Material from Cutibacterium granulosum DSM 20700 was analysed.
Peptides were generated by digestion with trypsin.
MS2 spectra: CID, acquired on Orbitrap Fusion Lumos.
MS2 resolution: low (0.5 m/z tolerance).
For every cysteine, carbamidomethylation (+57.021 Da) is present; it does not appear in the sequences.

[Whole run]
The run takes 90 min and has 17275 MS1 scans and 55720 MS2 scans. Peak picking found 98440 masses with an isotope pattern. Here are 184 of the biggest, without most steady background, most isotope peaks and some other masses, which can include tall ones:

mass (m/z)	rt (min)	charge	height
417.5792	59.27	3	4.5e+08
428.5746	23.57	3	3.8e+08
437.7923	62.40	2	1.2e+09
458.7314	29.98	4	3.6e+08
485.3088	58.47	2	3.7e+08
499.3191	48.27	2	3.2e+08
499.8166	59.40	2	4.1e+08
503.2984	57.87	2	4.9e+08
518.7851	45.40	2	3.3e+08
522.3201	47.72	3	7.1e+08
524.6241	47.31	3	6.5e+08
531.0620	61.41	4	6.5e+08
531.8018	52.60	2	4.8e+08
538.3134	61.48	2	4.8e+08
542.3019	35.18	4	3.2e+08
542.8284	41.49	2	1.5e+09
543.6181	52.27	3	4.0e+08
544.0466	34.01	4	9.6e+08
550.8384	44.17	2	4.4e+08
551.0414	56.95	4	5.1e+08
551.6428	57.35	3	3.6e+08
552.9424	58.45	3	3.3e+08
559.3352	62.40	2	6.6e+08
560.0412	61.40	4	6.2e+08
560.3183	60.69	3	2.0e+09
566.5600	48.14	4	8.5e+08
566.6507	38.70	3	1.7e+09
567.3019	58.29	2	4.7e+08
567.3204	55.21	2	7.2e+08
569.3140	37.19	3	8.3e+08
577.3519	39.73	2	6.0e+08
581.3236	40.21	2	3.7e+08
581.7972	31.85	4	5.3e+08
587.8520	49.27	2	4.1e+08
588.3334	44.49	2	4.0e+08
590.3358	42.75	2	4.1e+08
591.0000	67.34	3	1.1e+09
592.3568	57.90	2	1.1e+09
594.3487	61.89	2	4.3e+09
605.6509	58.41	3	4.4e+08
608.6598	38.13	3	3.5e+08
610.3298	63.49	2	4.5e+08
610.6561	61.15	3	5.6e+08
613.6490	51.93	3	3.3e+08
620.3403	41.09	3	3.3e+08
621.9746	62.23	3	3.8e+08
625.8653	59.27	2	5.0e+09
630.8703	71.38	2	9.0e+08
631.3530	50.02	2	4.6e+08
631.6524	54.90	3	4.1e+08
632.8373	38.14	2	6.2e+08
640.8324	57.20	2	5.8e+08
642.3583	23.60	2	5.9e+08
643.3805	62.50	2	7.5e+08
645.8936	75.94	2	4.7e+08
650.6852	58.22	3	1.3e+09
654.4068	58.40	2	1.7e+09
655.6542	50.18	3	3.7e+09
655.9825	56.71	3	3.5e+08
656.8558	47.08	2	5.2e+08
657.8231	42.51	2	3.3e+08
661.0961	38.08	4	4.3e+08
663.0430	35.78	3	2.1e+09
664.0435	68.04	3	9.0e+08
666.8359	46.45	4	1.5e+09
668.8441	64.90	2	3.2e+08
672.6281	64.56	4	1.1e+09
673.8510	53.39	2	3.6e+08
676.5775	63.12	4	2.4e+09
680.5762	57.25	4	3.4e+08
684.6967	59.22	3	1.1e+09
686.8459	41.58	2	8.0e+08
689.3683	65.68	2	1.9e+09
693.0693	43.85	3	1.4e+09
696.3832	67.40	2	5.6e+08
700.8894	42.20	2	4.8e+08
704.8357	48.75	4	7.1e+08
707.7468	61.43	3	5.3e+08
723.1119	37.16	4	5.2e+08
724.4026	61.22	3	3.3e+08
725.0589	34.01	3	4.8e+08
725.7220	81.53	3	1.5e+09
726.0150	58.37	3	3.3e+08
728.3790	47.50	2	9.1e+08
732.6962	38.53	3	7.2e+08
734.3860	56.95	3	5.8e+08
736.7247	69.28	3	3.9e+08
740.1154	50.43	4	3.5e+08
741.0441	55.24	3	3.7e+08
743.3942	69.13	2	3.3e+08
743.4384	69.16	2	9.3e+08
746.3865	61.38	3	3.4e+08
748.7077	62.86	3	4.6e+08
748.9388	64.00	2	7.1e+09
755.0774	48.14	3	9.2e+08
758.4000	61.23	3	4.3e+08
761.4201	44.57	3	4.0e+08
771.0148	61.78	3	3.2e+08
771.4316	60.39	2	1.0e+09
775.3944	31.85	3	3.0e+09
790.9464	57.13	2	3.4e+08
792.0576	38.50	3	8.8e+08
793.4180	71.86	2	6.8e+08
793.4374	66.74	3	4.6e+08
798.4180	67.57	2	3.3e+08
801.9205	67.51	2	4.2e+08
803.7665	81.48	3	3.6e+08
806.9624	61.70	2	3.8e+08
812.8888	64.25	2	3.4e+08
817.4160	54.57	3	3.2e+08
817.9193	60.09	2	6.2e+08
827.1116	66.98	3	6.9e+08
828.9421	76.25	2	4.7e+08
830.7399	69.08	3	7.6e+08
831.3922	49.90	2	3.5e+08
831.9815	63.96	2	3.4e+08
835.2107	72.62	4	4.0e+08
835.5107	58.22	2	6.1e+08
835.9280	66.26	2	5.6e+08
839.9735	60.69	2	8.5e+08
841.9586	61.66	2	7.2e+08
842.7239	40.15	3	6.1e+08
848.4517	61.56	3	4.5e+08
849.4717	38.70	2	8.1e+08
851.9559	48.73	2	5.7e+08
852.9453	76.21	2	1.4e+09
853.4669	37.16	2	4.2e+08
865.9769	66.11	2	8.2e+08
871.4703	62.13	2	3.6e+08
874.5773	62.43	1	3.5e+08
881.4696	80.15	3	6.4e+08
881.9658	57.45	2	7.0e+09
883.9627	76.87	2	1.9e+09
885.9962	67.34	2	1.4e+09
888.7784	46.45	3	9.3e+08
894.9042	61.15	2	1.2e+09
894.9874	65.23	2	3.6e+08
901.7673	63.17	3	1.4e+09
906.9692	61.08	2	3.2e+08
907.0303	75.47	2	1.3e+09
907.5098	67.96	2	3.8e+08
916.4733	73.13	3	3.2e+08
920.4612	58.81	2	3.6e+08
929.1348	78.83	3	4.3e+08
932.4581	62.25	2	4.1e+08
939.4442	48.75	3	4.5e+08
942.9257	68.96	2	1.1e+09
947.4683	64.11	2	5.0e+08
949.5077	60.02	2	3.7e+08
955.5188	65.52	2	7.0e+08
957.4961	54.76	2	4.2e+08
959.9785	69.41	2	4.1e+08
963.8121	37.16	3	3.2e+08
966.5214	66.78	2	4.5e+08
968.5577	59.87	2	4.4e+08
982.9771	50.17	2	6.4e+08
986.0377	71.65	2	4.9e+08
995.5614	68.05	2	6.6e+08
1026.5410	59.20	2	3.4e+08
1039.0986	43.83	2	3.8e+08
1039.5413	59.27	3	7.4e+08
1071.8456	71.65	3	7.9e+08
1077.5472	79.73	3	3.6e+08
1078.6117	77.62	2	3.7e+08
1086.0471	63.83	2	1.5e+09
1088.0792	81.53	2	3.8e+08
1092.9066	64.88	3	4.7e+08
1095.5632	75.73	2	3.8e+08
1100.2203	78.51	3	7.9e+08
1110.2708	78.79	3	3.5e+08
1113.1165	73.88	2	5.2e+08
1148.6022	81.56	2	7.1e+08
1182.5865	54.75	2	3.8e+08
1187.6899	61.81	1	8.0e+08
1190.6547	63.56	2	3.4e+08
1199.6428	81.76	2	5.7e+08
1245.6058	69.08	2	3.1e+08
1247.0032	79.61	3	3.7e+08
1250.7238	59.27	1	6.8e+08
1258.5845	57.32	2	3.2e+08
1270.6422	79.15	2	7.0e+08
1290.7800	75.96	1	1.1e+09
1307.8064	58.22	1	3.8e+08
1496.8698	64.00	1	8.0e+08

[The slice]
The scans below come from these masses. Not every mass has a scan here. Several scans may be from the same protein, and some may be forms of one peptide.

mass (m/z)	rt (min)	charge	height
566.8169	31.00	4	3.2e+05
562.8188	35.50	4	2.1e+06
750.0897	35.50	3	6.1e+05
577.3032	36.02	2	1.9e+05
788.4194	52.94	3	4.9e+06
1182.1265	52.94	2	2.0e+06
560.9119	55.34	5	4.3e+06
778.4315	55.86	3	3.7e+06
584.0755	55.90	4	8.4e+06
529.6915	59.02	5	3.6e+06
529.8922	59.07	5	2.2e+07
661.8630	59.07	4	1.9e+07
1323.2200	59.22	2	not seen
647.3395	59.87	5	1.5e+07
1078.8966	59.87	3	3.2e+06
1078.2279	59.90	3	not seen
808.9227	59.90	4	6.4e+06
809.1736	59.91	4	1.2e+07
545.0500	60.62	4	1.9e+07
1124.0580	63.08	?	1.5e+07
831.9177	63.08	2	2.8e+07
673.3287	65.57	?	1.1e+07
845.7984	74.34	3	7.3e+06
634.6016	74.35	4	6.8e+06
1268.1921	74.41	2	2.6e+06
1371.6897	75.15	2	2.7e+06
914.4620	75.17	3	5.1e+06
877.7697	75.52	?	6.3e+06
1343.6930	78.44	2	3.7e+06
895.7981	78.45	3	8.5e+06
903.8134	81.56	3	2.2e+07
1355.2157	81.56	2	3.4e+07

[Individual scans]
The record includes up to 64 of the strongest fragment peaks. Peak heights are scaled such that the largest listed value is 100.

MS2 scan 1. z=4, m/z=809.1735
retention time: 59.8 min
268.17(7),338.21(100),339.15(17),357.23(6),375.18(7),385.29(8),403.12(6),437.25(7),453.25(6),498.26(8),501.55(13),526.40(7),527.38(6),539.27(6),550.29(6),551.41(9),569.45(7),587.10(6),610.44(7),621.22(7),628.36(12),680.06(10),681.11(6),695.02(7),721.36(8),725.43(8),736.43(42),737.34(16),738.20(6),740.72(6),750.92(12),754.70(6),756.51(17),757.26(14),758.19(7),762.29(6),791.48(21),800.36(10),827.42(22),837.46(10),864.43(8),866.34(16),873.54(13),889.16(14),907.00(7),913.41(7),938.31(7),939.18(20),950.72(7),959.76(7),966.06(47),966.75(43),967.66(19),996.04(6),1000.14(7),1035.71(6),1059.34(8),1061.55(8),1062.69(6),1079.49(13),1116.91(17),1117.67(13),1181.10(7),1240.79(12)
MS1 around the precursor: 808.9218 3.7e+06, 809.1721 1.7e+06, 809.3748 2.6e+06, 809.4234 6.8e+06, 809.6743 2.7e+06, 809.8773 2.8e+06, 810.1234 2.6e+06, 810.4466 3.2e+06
Best hit: ATLVIAGKPDPEVAHLFDELDKHPSVDYR at M+1 (very high, 99%)
Peaks accounted for:
- 338.21: y2+
- 385.29: b4+
- 437.25: y7++
- 453.25: y3+
- 498.26: b5+
- 501.55: y8++
- 551.41: b6-H2O+
- 569.45: b6+
- 680.06: y11++
- 736.43: y6+
- 737.34: y6+ 13C
- 754.70: b8+
- 756.51: y19+++
- 827.42: y21+++ or b23-H2O+++
- 873.54: y7+
- 938.31: b18++
- 966.06: b27+++
- 966.75: b10+
- 967.66: b10+ 13C
- 1035.71: a11+
- 1059.34: b20++
- 1116.91: b21++

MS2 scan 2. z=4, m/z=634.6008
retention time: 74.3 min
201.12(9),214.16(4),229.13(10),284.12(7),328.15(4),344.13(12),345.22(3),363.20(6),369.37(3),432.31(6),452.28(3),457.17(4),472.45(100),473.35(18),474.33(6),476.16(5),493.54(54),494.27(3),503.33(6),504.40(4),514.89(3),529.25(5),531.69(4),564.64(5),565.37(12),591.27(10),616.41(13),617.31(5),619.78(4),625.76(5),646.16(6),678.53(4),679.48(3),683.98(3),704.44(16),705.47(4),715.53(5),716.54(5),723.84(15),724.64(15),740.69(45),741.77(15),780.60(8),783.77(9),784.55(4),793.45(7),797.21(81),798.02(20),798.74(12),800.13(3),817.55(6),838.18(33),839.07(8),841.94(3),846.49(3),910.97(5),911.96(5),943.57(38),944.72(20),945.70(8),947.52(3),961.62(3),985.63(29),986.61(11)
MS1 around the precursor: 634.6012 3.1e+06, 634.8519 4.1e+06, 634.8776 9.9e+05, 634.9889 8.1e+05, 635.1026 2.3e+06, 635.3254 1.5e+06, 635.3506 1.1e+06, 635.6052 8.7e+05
Best hit: VNPDLVHIHDPELIPMVLAWVK (very high, 99%)
Peaks accounted for:
- 214.16: b2+
- 229.13: y2-NH3+
- 432.31: y3+
- 472.45: y8++
- 503.33: y4+
- 616.41: y5+
- 617.31: y5+ 13C
- 683.98: b12++
- 704.44: y18+++
- 715.53: y6+
- 740.69: b13++
- 797.21: b14++ or b21+++
- 846.49: y7+
- 910.97: b16++
- 943.57: y8+
- 944.72: y8+ 13C

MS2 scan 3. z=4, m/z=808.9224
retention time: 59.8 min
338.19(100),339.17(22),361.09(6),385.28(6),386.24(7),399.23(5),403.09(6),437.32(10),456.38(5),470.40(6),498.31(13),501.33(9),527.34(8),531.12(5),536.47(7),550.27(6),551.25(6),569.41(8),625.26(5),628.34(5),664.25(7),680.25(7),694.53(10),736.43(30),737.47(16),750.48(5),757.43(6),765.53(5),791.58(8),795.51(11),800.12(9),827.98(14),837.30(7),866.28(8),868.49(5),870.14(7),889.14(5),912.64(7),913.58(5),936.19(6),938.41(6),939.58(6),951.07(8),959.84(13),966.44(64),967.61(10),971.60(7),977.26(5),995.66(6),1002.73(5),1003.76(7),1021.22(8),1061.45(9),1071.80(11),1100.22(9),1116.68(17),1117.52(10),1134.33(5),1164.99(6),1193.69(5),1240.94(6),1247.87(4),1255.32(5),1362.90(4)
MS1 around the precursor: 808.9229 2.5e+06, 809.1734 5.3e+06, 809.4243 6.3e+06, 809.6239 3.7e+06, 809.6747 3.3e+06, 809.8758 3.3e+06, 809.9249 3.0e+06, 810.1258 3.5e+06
Best hit: ATLVIAGKPDPEVAHLFDELDKHPSVDYR (very high, 99%)
Peaks accounted for:
- 338.19: y2+
- 385.28: b4+
- 437.32: y7++
- 470.40: a5+
- 498.31: b5+
- 501.33: y8++
- 569.41: b6+
- 736.43: y6+
- 750.48: b15++
- 936.19: y15++
- 966.44: b10+
- 967.61: b10+ 13C
- 971.60: y16++
- 1002.73: b19++
- 1116.68: b21++ or y9+
- 1362.90: b14+

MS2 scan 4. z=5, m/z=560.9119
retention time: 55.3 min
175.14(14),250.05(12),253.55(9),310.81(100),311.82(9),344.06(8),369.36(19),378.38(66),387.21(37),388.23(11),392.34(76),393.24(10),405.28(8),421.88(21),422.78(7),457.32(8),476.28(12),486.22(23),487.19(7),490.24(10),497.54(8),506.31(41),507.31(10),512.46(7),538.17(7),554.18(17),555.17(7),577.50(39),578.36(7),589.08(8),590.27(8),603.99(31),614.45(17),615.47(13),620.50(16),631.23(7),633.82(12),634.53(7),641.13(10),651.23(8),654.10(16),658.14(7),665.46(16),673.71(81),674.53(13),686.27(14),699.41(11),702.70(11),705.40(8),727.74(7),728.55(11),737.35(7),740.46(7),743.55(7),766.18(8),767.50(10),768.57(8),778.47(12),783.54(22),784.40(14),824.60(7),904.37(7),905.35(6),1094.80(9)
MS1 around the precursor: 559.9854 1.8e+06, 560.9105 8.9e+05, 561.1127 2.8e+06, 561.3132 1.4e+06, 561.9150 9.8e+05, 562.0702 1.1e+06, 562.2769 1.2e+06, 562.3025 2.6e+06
Best hit: RLVHNYPLLSGFHLPVDVEKVPDR (very high, 99%)
Peaks accounted for:
- 175.14: y1+
- 310.81: b5++
- 369.36: b3+
- 387.21: y3+
- 388.23: y3+ 13C
- 392.34: b6++
- 421.88: y7++
- 486.22: y4+
- 487.19: y4+ 13C
- 497.54: b8++
- 506.31: b4+
- 507.31: b4+ 13C
- 554.18: b9++
- 577.50: y10++
- 614.45: y5+
- 620.50: b5+
- 641.13: y17+++
- 673.71: y18+++
- 699.41: b12++
- 702.70: y12++
- 743.55: y6+
- 783.54: b6+
- 784.40: b6+ 13C

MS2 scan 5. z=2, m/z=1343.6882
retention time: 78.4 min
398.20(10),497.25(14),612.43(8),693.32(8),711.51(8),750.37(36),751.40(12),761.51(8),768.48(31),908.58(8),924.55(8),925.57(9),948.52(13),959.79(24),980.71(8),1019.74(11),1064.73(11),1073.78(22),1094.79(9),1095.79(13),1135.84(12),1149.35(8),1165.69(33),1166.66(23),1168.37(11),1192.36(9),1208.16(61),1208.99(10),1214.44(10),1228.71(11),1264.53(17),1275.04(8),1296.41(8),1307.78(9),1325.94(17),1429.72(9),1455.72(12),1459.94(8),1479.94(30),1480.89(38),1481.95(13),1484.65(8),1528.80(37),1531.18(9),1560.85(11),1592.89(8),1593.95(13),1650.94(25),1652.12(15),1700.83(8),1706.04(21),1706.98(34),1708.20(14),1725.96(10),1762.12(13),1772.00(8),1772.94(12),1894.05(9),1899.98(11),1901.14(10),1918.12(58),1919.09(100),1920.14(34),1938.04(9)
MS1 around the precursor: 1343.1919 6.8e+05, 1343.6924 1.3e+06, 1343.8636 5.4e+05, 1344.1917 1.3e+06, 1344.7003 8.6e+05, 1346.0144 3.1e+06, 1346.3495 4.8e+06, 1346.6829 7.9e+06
Best hit: unknown

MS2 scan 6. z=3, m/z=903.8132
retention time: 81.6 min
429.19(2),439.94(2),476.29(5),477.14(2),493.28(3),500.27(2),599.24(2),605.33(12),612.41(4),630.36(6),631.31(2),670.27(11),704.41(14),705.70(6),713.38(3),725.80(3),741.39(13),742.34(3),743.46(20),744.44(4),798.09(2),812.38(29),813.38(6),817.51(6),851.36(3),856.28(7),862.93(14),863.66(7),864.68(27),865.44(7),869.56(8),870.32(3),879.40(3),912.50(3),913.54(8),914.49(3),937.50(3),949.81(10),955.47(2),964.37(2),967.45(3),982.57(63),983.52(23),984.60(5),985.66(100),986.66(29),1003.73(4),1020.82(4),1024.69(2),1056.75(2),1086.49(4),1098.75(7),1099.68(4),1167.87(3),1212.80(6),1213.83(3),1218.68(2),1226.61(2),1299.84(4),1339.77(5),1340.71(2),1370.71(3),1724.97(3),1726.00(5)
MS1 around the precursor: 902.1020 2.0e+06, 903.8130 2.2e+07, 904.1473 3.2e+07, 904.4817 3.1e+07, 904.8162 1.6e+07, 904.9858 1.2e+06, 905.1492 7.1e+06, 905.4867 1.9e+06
Best hit: VFEYMAAGIPFIASNLPALVESLEK (very high, 99%)
Peaks accounted for:
- 476.29: y4+
- 605.33: y5+
- 670.27: b5+
- 704.41: y6+
- 713.38: a6+
- 741.39: b6+
- 742.34: b6+ 13C
- 812.38: b7+
- 813.38: b7+ 13C
- 817.51: y7+
- 851.36: b8-H2O+
- 862.93: b16++
- 864.68: y16++
- 869.56: b8+
- 949.81: y18++
- 982.57: b9+
- 983.52: b9+ 13C
- 985.66: y9+
- 986.66: y9+ 13C
- 1003.73: b19++
- 1020.82: y20++
- 1098.75: y10+
- 1099.68: y10+ 13C
- 1167.87: y22++
- 1212.80: y11+
- 1213.83: y11+ 13C
- 1226.61: b11+
- 1299.84: y12+
- 1339.77: b12+
- 1340.71: b12+ 13C
- 1370.71: y13+
- 1724.97: b16+

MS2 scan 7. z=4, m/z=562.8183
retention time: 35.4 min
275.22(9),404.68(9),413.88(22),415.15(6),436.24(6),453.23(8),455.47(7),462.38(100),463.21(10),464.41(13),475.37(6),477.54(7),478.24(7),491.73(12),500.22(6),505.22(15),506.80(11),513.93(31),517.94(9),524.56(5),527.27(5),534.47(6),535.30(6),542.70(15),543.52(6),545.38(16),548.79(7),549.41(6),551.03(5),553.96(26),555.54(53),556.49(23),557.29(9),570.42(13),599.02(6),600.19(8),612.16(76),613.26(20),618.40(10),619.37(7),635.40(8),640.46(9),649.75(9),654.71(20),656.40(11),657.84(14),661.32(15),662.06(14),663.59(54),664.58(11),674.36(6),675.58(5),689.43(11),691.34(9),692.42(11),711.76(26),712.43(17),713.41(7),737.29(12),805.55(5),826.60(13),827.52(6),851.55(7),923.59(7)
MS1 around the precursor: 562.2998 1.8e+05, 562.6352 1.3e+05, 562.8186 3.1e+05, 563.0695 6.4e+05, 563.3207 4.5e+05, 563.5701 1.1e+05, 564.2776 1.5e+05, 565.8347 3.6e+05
Best hit: VKRPMTLTVLGEPHALTEGAK (very high, 99%)
Peaks accounted for:
- 275.22: y3+
- 413.88: b7++ or y8++
- 462.38: y9++
- 464.41: b8++ or b4-NH3+
- 505.22: y5+
- 513.93: b9++
- 555.54: y11++
- 570.42: b10++
- 599.02: b11++
- 612.16: y12++
- 618.40: y6+
- 661.32: y13++
- 663.59: b12++
- 689.43: y7+
- 826.60: b7+ or y8+
- 923.59: y9+

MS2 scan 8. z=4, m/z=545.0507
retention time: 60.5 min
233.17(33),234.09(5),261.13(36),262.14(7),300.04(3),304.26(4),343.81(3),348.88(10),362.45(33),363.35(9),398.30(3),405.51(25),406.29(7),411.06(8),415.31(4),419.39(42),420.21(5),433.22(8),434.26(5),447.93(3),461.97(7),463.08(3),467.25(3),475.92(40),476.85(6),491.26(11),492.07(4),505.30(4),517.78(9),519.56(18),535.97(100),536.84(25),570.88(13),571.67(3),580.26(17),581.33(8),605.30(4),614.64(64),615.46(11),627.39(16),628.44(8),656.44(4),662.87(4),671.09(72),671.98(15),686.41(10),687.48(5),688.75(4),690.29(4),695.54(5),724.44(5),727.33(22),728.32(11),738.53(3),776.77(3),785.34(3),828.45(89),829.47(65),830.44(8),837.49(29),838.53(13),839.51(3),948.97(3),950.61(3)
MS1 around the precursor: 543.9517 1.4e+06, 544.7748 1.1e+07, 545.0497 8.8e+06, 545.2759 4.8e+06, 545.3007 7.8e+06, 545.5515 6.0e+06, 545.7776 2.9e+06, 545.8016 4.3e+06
Best hit: LVHNYPLLSGFHLPVDVEK (very high, 99%)
Peaks accounted for:
- 419.39: b7++
- 475.92: b8++
- 517.78: y14+++
- 519.56: b9++
- 570.88: y10++
- 614.64: y11++
- 627.39: b5+
- 628.44: b5+ 13C
- 671.09: y12++
- 686.41: y6+
- 687.48: y6+ 13C
- 724.44: b6+
- 727.33: y13++
- 837.49: b7+
- 838.53: b7+ 13C
- 950.61: b8+

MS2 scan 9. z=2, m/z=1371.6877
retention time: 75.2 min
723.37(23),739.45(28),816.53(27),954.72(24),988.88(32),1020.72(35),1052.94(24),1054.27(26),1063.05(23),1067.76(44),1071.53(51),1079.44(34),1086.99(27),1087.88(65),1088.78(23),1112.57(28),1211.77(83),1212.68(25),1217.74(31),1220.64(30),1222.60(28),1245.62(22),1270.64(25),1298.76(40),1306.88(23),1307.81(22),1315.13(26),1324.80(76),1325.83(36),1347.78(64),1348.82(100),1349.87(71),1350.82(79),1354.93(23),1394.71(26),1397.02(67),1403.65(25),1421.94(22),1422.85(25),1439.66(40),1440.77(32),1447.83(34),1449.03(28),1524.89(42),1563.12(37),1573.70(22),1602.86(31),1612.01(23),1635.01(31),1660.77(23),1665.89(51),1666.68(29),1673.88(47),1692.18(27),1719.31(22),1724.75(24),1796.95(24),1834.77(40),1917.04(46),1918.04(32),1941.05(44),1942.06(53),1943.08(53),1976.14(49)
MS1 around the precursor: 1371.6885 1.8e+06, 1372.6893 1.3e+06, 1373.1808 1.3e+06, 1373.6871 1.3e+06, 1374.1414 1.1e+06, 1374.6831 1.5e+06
Best hit: AIEEEFNFEADVPALIEVEQ[Deamidated]HALK (low, 45%)
Peaks accounted for:
- 816.53: b7-NH3+
- 954.72: y8+
- 1067.76: y9+
- 1348.82: y12+
- 1349.87: y12+ 13C
- 1394.71: b12+
- 1447.83: y13+
- 1449.03: y13+ 13C
- 1563.12: y14+

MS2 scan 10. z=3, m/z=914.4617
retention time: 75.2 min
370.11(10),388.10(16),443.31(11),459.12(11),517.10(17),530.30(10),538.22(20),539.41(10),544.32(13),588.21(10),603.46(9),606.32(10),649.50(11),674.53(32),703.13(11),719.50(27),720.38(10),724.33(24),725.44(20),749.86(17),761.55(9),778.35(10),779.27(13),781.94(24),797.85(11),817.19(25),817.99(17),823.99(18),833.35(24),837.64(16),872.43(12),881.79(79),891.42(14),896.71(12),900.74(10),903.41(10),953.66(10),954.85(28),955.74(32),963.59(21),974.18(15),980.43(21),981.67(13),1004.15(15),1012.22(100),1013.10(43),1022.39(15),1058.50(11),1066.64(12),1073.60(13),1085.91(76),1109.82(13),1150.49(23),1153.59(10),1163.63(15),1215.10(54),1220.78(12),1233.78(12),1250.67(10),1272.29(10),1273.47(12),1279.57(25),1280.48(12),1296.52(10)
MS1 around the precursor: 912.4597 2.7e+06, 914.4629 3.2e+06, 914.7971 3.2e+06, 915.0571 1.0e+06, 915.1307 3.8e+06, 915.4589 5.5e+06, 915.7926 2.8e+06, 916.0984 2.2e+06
Best hit: AIEEEFNFEADVPALIEVEQHALK (very high, 99%)
Peaks accounted for:
- 443.31: b4+
- 674.53: y12++
- 724.33: y19+++ or y13++
- 725.44: y6+
- 817.19: y15++
- 833.35: b7+
- 881.79: y16++
- 980.43: b8+
- 1012.22: y18++
- 1066.64: y9+
- 1073.60: b19++
- 1085.91: y19++
- 1215.10: y21++
- 1250.67: y11+

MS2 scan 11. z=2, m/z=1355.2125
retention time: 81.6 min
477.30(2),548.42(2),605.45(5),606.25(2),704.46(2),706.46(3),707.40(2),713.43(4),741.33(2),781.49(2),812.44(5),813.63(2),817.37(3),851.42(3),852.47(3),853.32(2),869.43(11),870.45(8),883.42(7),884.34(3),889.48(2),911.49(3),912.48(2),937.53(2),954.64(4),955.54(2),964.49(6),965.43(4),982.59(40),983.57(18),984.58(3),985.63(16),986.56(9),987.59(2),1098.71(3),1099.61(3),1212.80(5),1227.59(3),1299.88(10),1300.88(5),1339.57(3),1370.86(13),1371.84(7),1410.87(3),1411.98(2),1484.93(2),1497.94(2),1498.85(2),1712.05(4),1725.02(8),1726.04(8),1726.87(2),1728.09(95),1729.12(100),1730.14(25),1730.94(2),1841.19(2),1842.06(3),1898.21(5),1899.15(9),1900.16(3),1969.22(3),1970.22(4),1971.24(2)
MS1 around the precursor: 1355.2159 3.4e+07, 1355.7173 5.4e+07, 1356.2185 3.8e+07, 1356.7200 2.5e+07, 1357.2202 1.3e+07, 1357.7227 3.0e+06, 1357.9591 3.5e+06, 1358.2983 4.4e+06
The same neutral mass as scan 6, in a different charge state and at about the same time. The peaks in common include scan 6's b16+, y5+, y6+, y9+, y10+, y11+, y12+ and y13+.
Best hit: VFEYMAAGIPFIASNLPALVESLEK (very high, 99%)
Peaks accounted for:
- 605.45: y5+
- 704.46: y6+
- 713.43: a6+
- 812.44: b7+
- 813.63: b7+ 13C
- 851.42: b8-H2O+
- 852.47: b8-NH3+
- 853.32: b8-NH3+ 13C
- 869.43: b8+
- 954.64: a9+
- 964.49: b9-H2O+
- 982.59: b9+
- 983.57: b9+ 13C
- 985.63: y9+
- 986.56: y9+ 13C
- 1098.71: y10+
- 1212.80: y11+
- 1299.88: y12+
- 1300.88: y12+ 13C
- 1370.86: y13+
- 1371.84: y13+ 13C
- 1410.87: b13+
- 1411.98: b13+ 13C
- 1497.94: b14+
- 1498.85: b14+ 13C
- 1725.02: b16+
- 1726.04: b16+ 13C
- 1728.09: y16+
- 1729.12: y16+ 13C
- 1841.19: y17+
- 1898.21: y18+
- 1969.22: y19+
- 1970.22: y19+ 13C

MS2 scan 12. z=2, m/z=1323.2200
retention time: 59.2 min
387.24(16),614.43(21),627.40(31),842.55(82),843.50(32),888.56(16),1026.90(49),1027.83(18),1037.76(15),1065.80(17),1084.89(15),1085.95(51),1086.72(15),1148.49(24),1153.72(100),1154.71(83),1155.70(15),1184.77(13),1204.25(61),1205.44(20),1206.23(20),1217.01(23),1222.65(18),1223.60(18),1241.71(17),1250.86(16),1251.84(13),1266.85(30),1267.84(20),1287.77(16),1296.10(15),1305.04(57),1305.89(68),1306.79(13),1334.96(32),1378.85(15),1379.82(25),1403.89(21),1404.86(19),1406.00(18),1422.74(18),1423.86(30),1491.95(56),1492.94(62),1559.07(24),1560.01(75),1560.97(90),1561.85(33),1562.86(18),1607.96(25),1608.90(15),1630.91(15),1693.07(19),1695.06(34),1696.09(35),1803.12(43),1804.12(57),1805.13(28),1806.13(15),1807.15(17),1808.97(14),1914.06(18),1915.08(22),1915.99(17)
Best hit: LVHNYPLLSGFHLPVDVEKVPDR at M+1 (very high, 99%)
Peaks accounted for:
- 387.24: y3+
- 614.43: y5+
- 627.40: b5+
- 842.55: y7+
- 843.50: y7+ 13C
- 1037.76: b9+
- 1148.49: y20++
- 1153.72: y10+
- 1154.71: y10+ 13C
- 1217.01: y21++
- 1241.71: b11+
- 1266.85: y11+
- 1267.84: y11+ 13C
- 1378.85: b12+
- 1403.89: y12+
- 1404.86: y12+ 13C
- 1491.95: b13+
- 1492.94: b13+ 13C
- 1607.96: y14+
- 1608.90: y14+ 13C
- 1695.06: y15+
- 1696.09: y15+ 13C
- 1803.12: b16+
- 1804.12: b16+ 13C

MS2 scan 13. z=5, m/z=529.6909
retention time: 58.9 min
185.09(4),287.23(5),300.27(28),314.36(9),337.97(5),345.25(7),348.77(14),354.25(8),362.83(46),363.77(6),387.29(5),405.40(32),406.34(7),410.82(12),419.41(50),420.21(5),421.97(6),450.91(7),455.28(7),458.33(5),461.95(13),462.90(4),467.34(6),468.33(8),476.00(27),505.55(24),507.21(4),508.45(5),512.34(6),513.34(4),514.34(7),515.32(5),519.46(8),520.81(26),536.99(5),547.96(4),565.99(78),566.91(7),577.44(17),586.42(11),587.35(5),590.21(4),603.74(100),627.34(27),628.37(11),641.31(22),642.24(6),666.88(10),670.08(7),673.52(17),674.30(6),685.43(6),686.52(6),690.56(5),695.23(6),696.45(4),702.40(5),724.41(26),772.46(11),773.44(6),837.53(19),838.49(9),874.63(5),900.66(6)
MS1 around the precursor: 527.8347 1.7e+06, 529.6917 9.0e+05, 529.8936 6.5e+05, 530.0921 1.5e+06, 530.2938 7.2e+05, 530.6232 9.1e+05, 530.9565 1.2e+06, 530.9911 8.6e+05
Against scan 4, this peptide measures about 156.10 Da lighter. Recurring here: scan 4's y3+, y10++, y12++, y17+++ and y18+++. Moved by the same mass, divided by the ion's charge: that scan's b6+ to 627.34 (b5+ here), b6++ to 314.36 (b5++ here), b8++ to 419.41 (b7++ here), b9++ to 476.00 (b8++ here).
Best hit: LVHNYPLLSGFHLPVDVEKVPDR (high, 90%)
Peaks accounted for:
- 314.36: b5++
- 362.83: b6++
- 387.29: y3+
- 419.41: b7++
- 468.33: y4-H2O+
- 476.00: b8++
- 565.99: y15+++
- 577.44: y10++
- 603.74: y16+++
- 627.34: b5+
- 628.37: b5+ 13C
- 641.31: y17+++
- 673.52: y18+++
- 702.40: y12++
- 724.41: b6+
- 837.53: b7+
- 838.49: b7+ 13C

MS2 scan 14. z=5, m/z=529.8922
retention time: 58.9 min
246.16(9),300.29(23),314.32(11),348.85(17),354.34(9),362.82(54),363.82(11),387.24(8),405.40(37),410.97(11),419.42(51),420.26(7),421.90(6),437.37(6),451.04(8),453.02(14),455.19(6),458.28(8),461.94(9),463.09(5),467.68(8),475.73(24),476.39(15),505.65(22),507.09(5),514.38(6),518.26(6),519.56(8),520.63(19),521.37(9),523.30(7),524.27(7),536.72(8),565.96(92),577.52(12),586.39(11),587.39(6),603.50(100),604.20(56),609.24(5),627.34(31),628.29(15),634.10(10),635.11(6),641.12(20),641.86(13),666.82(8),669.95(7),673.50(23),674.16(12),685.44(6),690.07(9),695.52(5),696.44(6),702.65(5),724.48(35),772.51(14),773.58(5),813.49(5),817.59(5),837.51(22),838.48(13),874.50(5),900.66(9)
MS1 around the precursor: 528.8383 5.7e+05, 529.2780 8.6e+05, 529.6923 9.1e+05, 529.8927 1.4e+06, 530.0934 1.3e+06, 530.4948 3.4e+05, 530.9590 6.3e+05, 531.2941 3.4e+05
Best hit: LVHNYPLLSGFHLPVDVEKVPDR at M+1 (very high, 99%)
Peaks accounted for:
- 314.32: b5++
- 362.82: b6++
- 387.24: y3+
- 419.42: b7++
- 421.90: y7++
- 475.73: b8++
- 565.96: y15+++
- 577.52: y10++
- 603.50: y16+++
- 627.34: b5+
- 628.29: b5+ 13C
- 634.10: y11++
- 690.07: b12++
- 702.65: y12++
- 724.48: b6+
- 837.51: b7+
- 838.48: b7+ 13C

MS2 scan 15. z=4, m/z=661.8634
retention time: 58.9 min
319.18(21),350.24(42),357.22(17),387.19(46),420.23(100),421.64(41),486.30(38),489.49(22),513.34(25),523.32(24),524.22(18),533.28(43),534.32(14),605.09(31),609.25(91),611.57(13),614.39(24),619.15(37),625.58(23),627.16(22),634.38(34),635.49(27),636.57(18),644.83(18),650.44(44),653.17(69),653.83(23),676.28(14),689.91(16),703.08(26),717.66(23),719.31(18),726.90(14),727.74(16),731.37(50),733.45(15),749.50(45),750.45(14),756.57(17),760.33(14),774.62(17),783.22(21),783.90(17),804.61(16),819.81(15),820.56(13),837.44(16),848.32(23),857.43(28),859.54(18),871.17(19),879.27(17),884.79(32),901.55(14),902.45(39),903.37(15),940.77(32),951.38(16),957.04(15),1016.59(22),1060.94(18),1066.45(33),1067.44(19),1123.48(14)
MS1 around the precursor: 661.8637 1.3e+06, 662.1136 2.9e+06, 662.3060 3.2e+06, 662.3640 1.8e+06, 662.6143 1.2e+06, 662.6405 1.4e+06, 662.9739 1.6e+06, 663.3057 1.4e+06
The same neutral mass as scan 13, in a different charge state and at about the same time. Shared peaks include that scan's b5+, b7+ and y3+.
Best hit: LVHNYPLLSGFHLPVDVEKVPDR (very high, 99%)
Peaks accounted for:
- 350.24: b3+
- 387.19: y3+
- 486.30: y4+
- 609.25: b5-H2O+
- 614.39: y5+
- 627.16: b5+
- 689.91: b12++
- 804.61: y14++
- 837.44: b7+
- 848.32: y15++
- 902.45: b16++

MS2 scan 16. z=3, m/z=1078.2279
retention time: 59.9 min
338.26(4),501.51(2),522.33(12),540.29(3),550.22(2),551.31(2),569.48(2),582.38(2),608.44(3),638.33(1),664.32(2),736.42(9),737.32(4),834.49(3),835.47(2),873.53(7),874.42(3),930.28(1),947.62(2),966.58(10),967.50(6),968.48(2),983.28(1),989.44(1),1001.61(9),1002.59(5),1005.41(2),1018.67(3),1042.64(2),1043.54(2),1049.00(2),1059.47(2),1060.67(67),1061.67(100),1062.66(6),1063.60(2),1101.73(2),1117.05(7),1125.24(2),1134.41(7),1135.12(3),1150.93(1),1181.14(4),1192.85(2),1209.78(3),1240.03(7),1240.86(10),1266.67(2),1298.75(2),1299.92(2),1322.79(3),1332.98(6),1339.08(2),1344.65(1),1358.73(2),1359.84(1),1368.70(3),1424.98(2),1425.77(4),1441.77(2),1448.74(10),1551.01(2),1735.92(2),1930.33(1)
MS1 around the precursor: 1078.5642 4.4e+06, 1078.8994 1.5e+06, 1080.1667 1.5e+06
The same neutral mass as scan 3, at another charge and at about the same time. The peaks in common include that scan's b6+, b10+, y2+ and y6+.
Best hit: ATLVIAGKPDPEVAHLFDELDKHPSVDYR (very high, 99%)
Peaks accounted for:
- 338.26: y2+
- 569.48: b6+
- 608.44: b7-H2O+
- 736.42: y6+
- 737.32: y6+ 13C
- 834.49: b9-NH3+
- 835.47: b9-NH3+ 13C
- 873.53: y7+
- 874.42: y7+ 13C
- 966.58: b10+
- 967.50: b10+ 13C
- 1001.61: y8+
- 1134.41: y19++
- 1358.73: y11+
- 1359.84: y11+ 13C
- 1424.98: y25++
- 1448.74: b27++

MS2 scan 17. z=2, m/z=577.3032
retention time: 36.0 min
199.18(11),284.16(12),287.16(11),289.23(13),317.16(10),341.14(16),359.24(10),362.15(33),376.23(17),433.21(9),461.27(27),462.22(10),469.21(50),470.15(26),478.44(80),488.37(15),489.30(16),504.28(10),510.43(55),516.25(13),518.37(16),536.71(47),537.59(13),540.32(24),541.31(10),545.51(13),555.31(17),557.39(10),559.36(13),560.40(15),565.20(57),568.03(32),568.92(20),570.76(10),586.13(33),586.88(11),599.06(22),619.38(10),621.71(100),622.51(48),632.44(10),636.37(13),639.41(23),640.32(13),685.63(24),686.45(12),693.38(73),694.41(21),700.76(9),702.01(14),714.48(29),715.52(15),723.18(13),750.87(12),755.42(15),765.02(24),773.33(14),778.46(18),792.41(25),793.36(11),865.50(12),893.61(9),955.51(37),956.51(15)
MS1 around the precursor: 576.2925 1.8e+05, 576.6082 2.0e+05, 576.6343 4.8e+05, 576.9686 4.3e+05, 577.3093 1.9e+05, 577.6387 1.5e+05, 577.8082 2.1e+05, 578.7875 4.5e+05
Best hit: VVYVGM[Oxidation]LSGGR (high, 90%)
Peaks accounted for:
- 199.18: b2+
- 289.23: y3+
- 359.24: y4-NH3+
- 362.15: b3+
- 376.23: y4+
- 461.27: b4+
- 462.22: b4+ 13C
- 478.44: y9++
- 489.30: y5+
- 518.37: b5+
- 568.03: prec-H2O++
- 636.37: y6+
- 693.38: y7+
- 694.41: y7+ 13C
- 778.46: b7+
- 792.41: y8+
- 793.36: y8+ 13C
- 865.50: b8+
- 955.51: y9+
- 956.51: y9+ 13C

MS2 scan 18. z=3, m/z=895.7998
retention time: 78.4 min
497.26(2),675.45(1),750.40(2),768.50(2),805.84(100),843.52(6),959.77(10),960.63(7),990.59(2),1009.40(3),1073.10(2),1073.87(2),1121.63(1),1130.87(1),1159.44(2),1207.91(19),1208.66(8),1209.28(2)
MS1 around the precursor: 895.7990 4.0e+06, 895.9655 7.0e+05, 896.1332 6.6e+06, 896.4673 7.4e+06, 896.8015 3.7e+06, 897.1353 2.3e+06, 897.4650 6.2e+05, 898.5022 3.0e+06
Best hit: GTIPGDQVPDLLGSAVAGLMFMRPDK (low, 60%)
Peaks accounted for:
- 497.26: y4-H2O+
- 805.84: y23+++
- 843.52: y24+++
- 959.77: y18++
- 1009.40: y19++
- 1159.44: y22++
- 1207.91: y23++

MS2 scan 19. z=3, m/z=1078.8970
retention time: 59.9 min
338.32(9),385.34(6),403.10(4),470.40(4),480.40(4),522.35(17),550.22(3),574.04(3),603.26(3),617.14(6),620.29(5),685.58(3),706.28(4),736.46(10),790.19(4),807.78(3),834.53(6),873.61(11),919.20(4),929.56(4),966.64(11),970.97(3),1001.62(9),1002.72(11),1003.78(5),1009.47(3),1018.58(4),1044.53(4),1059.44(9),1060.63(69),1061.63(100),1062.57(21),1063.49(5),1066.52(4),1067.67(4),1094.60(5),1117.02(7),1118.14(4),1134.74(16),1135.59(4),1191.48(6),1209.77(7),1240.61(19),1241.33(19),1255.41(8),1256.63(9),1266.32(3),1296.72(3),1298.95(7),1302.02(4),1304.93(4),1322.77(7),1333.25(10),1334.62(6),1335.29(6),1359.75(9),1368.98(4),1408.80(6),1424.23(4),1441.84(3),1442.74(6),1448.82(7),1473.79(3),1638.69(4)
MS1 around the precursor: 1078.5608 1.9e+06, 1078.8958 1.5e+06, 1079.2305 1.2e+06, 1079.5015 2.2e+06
Best hit: ATLVIAGKPDPEVAHLFDELDKHPSVDYR at M+2 (high, 90%)
Peaks accounted for:
- 338.32: y2+
- 385.34: b4+
- 470.40: a5+
- 480.40: b5-H2O+
- 736.46: y6+
- 834.53: b9-NH3+
- 873.61: y7+
- 966.64: b10+
- 1001.62: y8+
- 1002.72: b19++
- 1059.44: b20++
- 1473.79: y12+

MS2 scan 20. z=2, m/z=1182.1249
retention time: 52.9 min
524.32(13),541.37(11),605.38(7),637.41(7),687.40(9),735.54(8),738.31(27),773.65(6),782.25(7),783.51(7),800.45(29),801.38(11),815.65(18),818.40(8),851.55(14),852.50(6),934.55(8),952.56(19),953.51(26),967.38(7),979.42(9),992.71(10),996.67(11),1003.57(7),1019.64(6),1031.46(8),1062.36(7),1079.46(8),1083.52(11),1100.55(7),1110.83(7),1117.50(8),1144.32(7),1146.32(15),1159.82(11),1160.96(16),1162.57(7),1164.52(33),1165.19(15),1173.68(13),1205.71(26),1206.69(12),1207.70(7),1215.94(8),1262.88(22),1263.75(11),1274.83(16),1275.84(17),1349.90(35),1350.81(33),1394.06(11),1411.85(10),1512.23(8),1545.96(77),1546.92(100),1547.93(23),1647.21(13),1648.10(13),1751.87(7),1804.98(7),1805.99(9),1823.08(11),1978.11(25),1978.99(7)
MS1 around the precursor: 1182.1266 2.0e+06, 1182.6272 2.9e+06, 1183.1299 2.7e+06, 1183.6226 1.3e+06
Best hit: LQVMSGTTPVSGPGVTITIHDPR (very high, 99%)
Peaks accounted for:
- 524.32: y4+
- 541.37: b5-H2O+
- 637.41: y5+
- 738.31: y6+
- 773.65: y15++
- 800.45: b8-H2O+
- 818.40: b8+
- 851.55: y7+
- 852.50: y7+ 13C
- 934.55: y8-H2O+
- 952.56: y8+
- 996.67: b10-H2O+
- 1083.52: b11-H2O+
- 1205.71: y11+
- 1206.69: y11+ 13C
- 1262.88: y12+
- 1263.75: y12+ 13C
- 1349.90: y13+
- 1350.81: y13+ 13C
- 1411.85: b15+
- 1545.96: y15+
- 1804.98: y18+
- 1805.99: y18+ 13C
- 1823.08: b19-NH3+

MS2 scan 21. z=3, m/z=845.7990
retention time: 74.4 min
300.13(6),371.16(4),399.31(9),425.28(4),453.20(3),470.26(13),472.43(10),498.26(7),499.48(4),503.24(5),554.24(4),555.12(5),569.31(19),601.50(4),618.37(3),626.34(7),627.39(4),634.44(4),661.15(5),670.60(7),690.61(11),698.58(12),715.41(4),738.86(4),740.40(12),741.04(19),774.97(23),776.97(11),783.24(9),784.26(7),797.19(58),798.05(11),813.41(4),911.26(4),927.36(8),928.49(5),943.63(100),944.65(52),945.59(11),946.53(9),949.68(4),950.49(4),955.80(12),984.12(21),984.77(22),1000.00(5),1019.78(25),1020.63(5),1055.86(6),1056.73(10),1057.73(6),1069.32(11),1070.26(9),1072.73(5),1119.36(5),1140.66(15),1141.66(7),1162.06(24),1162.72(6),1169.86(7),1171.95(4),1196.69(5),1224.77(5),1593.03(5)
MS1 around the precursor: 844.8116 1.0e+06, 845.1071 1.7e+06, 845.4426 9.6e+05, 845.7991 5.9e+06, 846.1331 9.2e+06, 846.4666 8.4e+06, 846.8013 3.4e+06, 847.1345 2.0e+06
Same neutral mass as scan 2, in a different charge state and at about the same time. Recurring here: scan 2's b13++, b16++, y4+, y6+, y8+ and y8++.
Best hit: VNPDLVHIHDPELIPMVLAWVK (high, 90%)
Peaks accounted for:
- 472.43: y8++
- 503.24: y4+
- 698.58: y12++ or y6-NH3+
- 715.41: y6+
- 740.40: b13++
- 774.97: y20+++
- 797.19: b14++
- 911.26: b16++
- 943.63: y8+
- 944.65: y8+ 13C
- 949.68: y16++
- 1055.86: y18++
- 1056.73: y9+
- 1057.73: y9+ 13C
- 1140.66: b10+
- 1141.66: b10+ 13C
- 1162.06: y20++
- 1169.86: y10+
- 1593.03: b14+

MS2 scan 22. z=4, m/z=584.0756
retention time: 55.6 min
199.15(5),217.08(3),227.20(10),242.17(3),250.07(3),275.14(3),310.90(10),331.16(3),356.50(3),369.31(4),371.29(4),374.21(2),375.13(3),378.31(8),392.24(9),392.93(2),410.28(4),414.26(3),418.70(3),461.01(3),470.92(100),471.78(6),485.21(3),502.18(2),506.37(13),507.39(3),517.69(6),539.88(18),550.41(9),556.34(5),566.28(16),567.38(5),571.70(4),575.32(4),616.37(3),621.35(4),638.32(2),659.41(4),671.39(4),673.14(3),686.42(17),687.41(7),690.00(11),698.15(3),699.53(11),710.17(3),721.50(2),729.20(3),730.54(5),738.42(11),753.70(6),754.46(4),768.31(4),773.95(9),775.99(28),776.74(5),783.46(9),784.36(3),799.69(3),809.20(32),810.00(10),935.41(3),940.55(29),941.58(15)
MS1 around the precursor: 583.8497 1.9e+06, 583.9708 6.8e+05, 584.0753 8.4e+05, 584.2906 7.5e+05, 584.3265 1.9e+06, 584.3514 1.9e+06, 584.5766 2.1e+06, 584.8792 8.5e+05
Relative to scan 4, this peptide measures about 467.25 Da lighter. Shared peaks include scan 4's b3+, b4+, b5++, b6+, b6++ and b12++.
Best hit: RLVHNYPLLSGFHLPVDVEK (very high, 99%)
Peaks accounted for:
- 310.90: b5++
- 369.31: b3+
- 392.24: b6++
- 506.37: b4+
- 507.39: b4+ 13C
- 550.41: b14+++
- 686.42: y6+
- 687.41: y6+ 13C
- 699.53: b12++
- 775.99: y14++
- 783.46: b6+
- 784.36: b6+ 13C

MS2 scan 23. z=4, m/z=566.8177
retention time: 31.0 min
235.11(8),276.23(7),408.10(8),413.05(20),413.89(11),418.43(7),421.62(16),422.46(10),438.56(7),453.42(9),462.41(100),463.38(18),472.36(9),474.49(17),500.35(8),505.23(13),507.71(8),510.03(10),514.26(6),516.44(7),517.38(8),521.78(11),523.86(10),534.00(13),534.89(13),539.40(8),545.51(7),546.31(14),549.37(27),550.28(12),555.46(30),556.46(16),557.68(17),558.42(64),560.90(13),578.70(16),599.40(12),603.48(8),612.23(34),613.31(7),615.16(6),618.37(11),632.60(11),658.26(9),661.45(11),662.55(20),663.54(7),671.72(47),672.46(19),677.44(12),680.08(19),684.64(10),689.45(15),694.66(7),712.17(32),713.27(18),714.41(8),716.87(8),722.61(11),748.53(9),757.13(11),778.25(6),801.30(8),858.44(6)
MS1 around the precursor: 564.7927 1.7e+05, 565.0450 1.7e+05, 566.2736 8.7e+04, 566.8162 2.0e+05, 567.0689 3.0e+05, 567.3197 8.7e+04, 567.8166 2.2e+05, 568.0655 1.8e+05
Relative to scan 7, the neutral mass is about 16.00 Da heavier. The peaks in common include scan 7's y5+, y6+, y7+, y9++, y11++, y12++ and y13++. Moved by the same mass, divided by the ion's charge: scan 7's b9++ to 521.78, b10++ to 578.70, b12++ to 671.72.
Best hit: VKRPM[Oxidation]TLTVLGEPHALTEGAK (very high, 99%)
Peaks accounted for:
- 462.41: y9++
- 472.36: b8++
- 505.23: y5+
- 521.78: b9++
- 555.46: y11++
- 578.70: b10++
- 612.23: y12++
- 618.37: y6+
- 661.45: y13++
- 671.72: b12++
- 689.45: y7+
- 712.17: y14++

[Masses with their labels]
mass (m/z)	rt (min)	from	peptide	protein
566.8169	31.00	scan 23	VKRPM[Oxidation]TLTVLGEPHALTEGAK	Division initiation protein (U1FG79)
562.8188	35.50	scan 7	VKRPMTLTVLGEPHALTEGAK	Division initiation protein (U1FG79)
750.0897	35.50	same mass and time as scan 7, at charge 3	VKRPMTLTVLGEPHALTEGAK	Division initiation protein (U1FG79)
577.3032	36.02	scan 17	VVYVGM[Oxidation]LSGGR	Glycosyltransferase (A0A9X5LSL1)
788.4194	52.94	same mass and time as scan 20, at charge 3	LQVMSGTTPVSGPGVTITIHDPR	Division initiation protein (U1FG79)
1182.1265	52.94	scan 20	LQVMSGTTPVSGPGVTITIHDPR	Division initiation protein (U1FG79)
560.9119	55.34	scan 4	RLVHNYPLLSGFHLPVDVEKVPDR	Glycosyltransferase (A0A9X5LSL1)
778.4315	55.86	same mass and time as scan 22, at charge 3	RLVHNYPLLSGFHLPVDVEK	Glycosyltransferase (A0A9X5LSL1)
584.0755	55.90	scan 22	RLVHNYPLLSGFHLPVDVEK	Glycosyltransferase (A0A9X5LSL1)
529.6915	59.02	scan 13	LVHNYPLLSGFHLPVDVEKVPDR	Glycosyltransferase (A0A9X5LSL1)
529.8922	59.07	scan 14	LVHNYPLLSGFHLPVDVEKVPDR at M+1	Glycosyltransferase (A0A9X5LSL1)
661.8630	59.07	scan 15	LVHNYPLLSGFHLPVDVEKVPDR	Glycosyltransferase (A0A9X5LSL1)
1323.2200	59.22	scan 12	LVHNYPLLSGFHLPVDVEKVPDR at M+1	Glycosyltransferase (A0A9X5LSL1)
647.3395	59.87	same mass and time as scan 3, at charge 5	ATLVIAGKPDPEVAHLFDELDKHPSVDYR	Glycosyltransferase (A0A9X5LSL1)
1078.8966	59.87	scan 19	ATLVIAGKPDPEVAHLFDELDKHPSVDYR at M+2	Glycosyltransferase (A0A9X5LSL1)
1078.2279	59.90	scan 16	ATLVIAGKPDPEVAHLFDELDKHPSVDYR	Glycosyltransferase (A0A9X5LSL1)
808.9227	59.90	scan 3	ATLVIAGKPDPEVAHLFDELDKHPSVDYR	Glycosyltransferase (A0A9X5LSL1)
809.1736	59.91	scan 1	ATLVIAGKPDPEVAHLFDELDKHPSVDYR at M+1	Glycosyltransferase (A0A9X5LSL1)
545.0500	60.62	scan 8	LVHNYPLLSGFHLPVDVEK	Glycosyltransferase (A0A9X5LSL1)
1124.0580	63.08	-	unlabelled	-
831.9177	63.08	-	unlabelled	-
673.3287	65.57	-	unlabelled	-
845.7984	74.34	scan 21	VNPDLVHIHDPELIPMVLAWVK	Glycosyltransferase (A0A9X5LSL1)
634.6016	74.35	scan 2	VNPDLVHIHDPELIPMVLAWVK	Glycosyltransferase (A0A9X5LSL1)
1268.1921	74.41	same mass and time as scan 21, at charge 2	VNPDLVHIHDPELIPMVLAWVK	Glycosyltransferase (A0A9X5LSL1)
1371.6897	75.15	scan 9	AIEEEFNFEADVPALIEVEQ[Deamidated]HALK (only a guess)	Glycosyltransferase (A0A9X5LSL1), if the peptide is right
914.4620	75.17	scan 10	AIEEEFNFEADVPALIEVEQHALK	Glycosyltransferase (A0A9X5LSL1)
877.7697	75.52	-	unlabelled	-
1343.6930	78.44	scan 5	unlabelled	-
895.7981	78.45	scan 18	GTIPGDQVPDLLGSAVAGLMFMRPDK (uncertain)	Glycosyltransferase (A0A9X5LSL1), if the peptide is right
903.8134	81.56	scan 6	VFEYMAAGIPFIASNLPALVESLEK	Glycosyltransferase (A0A9X5LSL1)
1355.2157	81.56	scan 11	VFEYMAAGIPFIASNLPALVESLEK	Glycosyltransferase (A0A9X5LSL1)

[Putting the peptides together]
- Scans 1, 2, 3, 4, 6, 8, 10, 11, 12, 13, 14, 15, 16, 17, 19, 21 and 22: 9 peptides of Glycosyltransferase (L860_08795, A0A9X5LSL1). These scans cover residues 79-100, 167-201, 217-245, 281-305 and 345-368 of its 377 residues. Scans 9 and 18 may belong here too.
- Scans 7, 20 and 23: 2 peptides of Division initiation protein (H641_01251, U1FG79). These scans cover residues 109-131 and 182-202 of its 246 residues.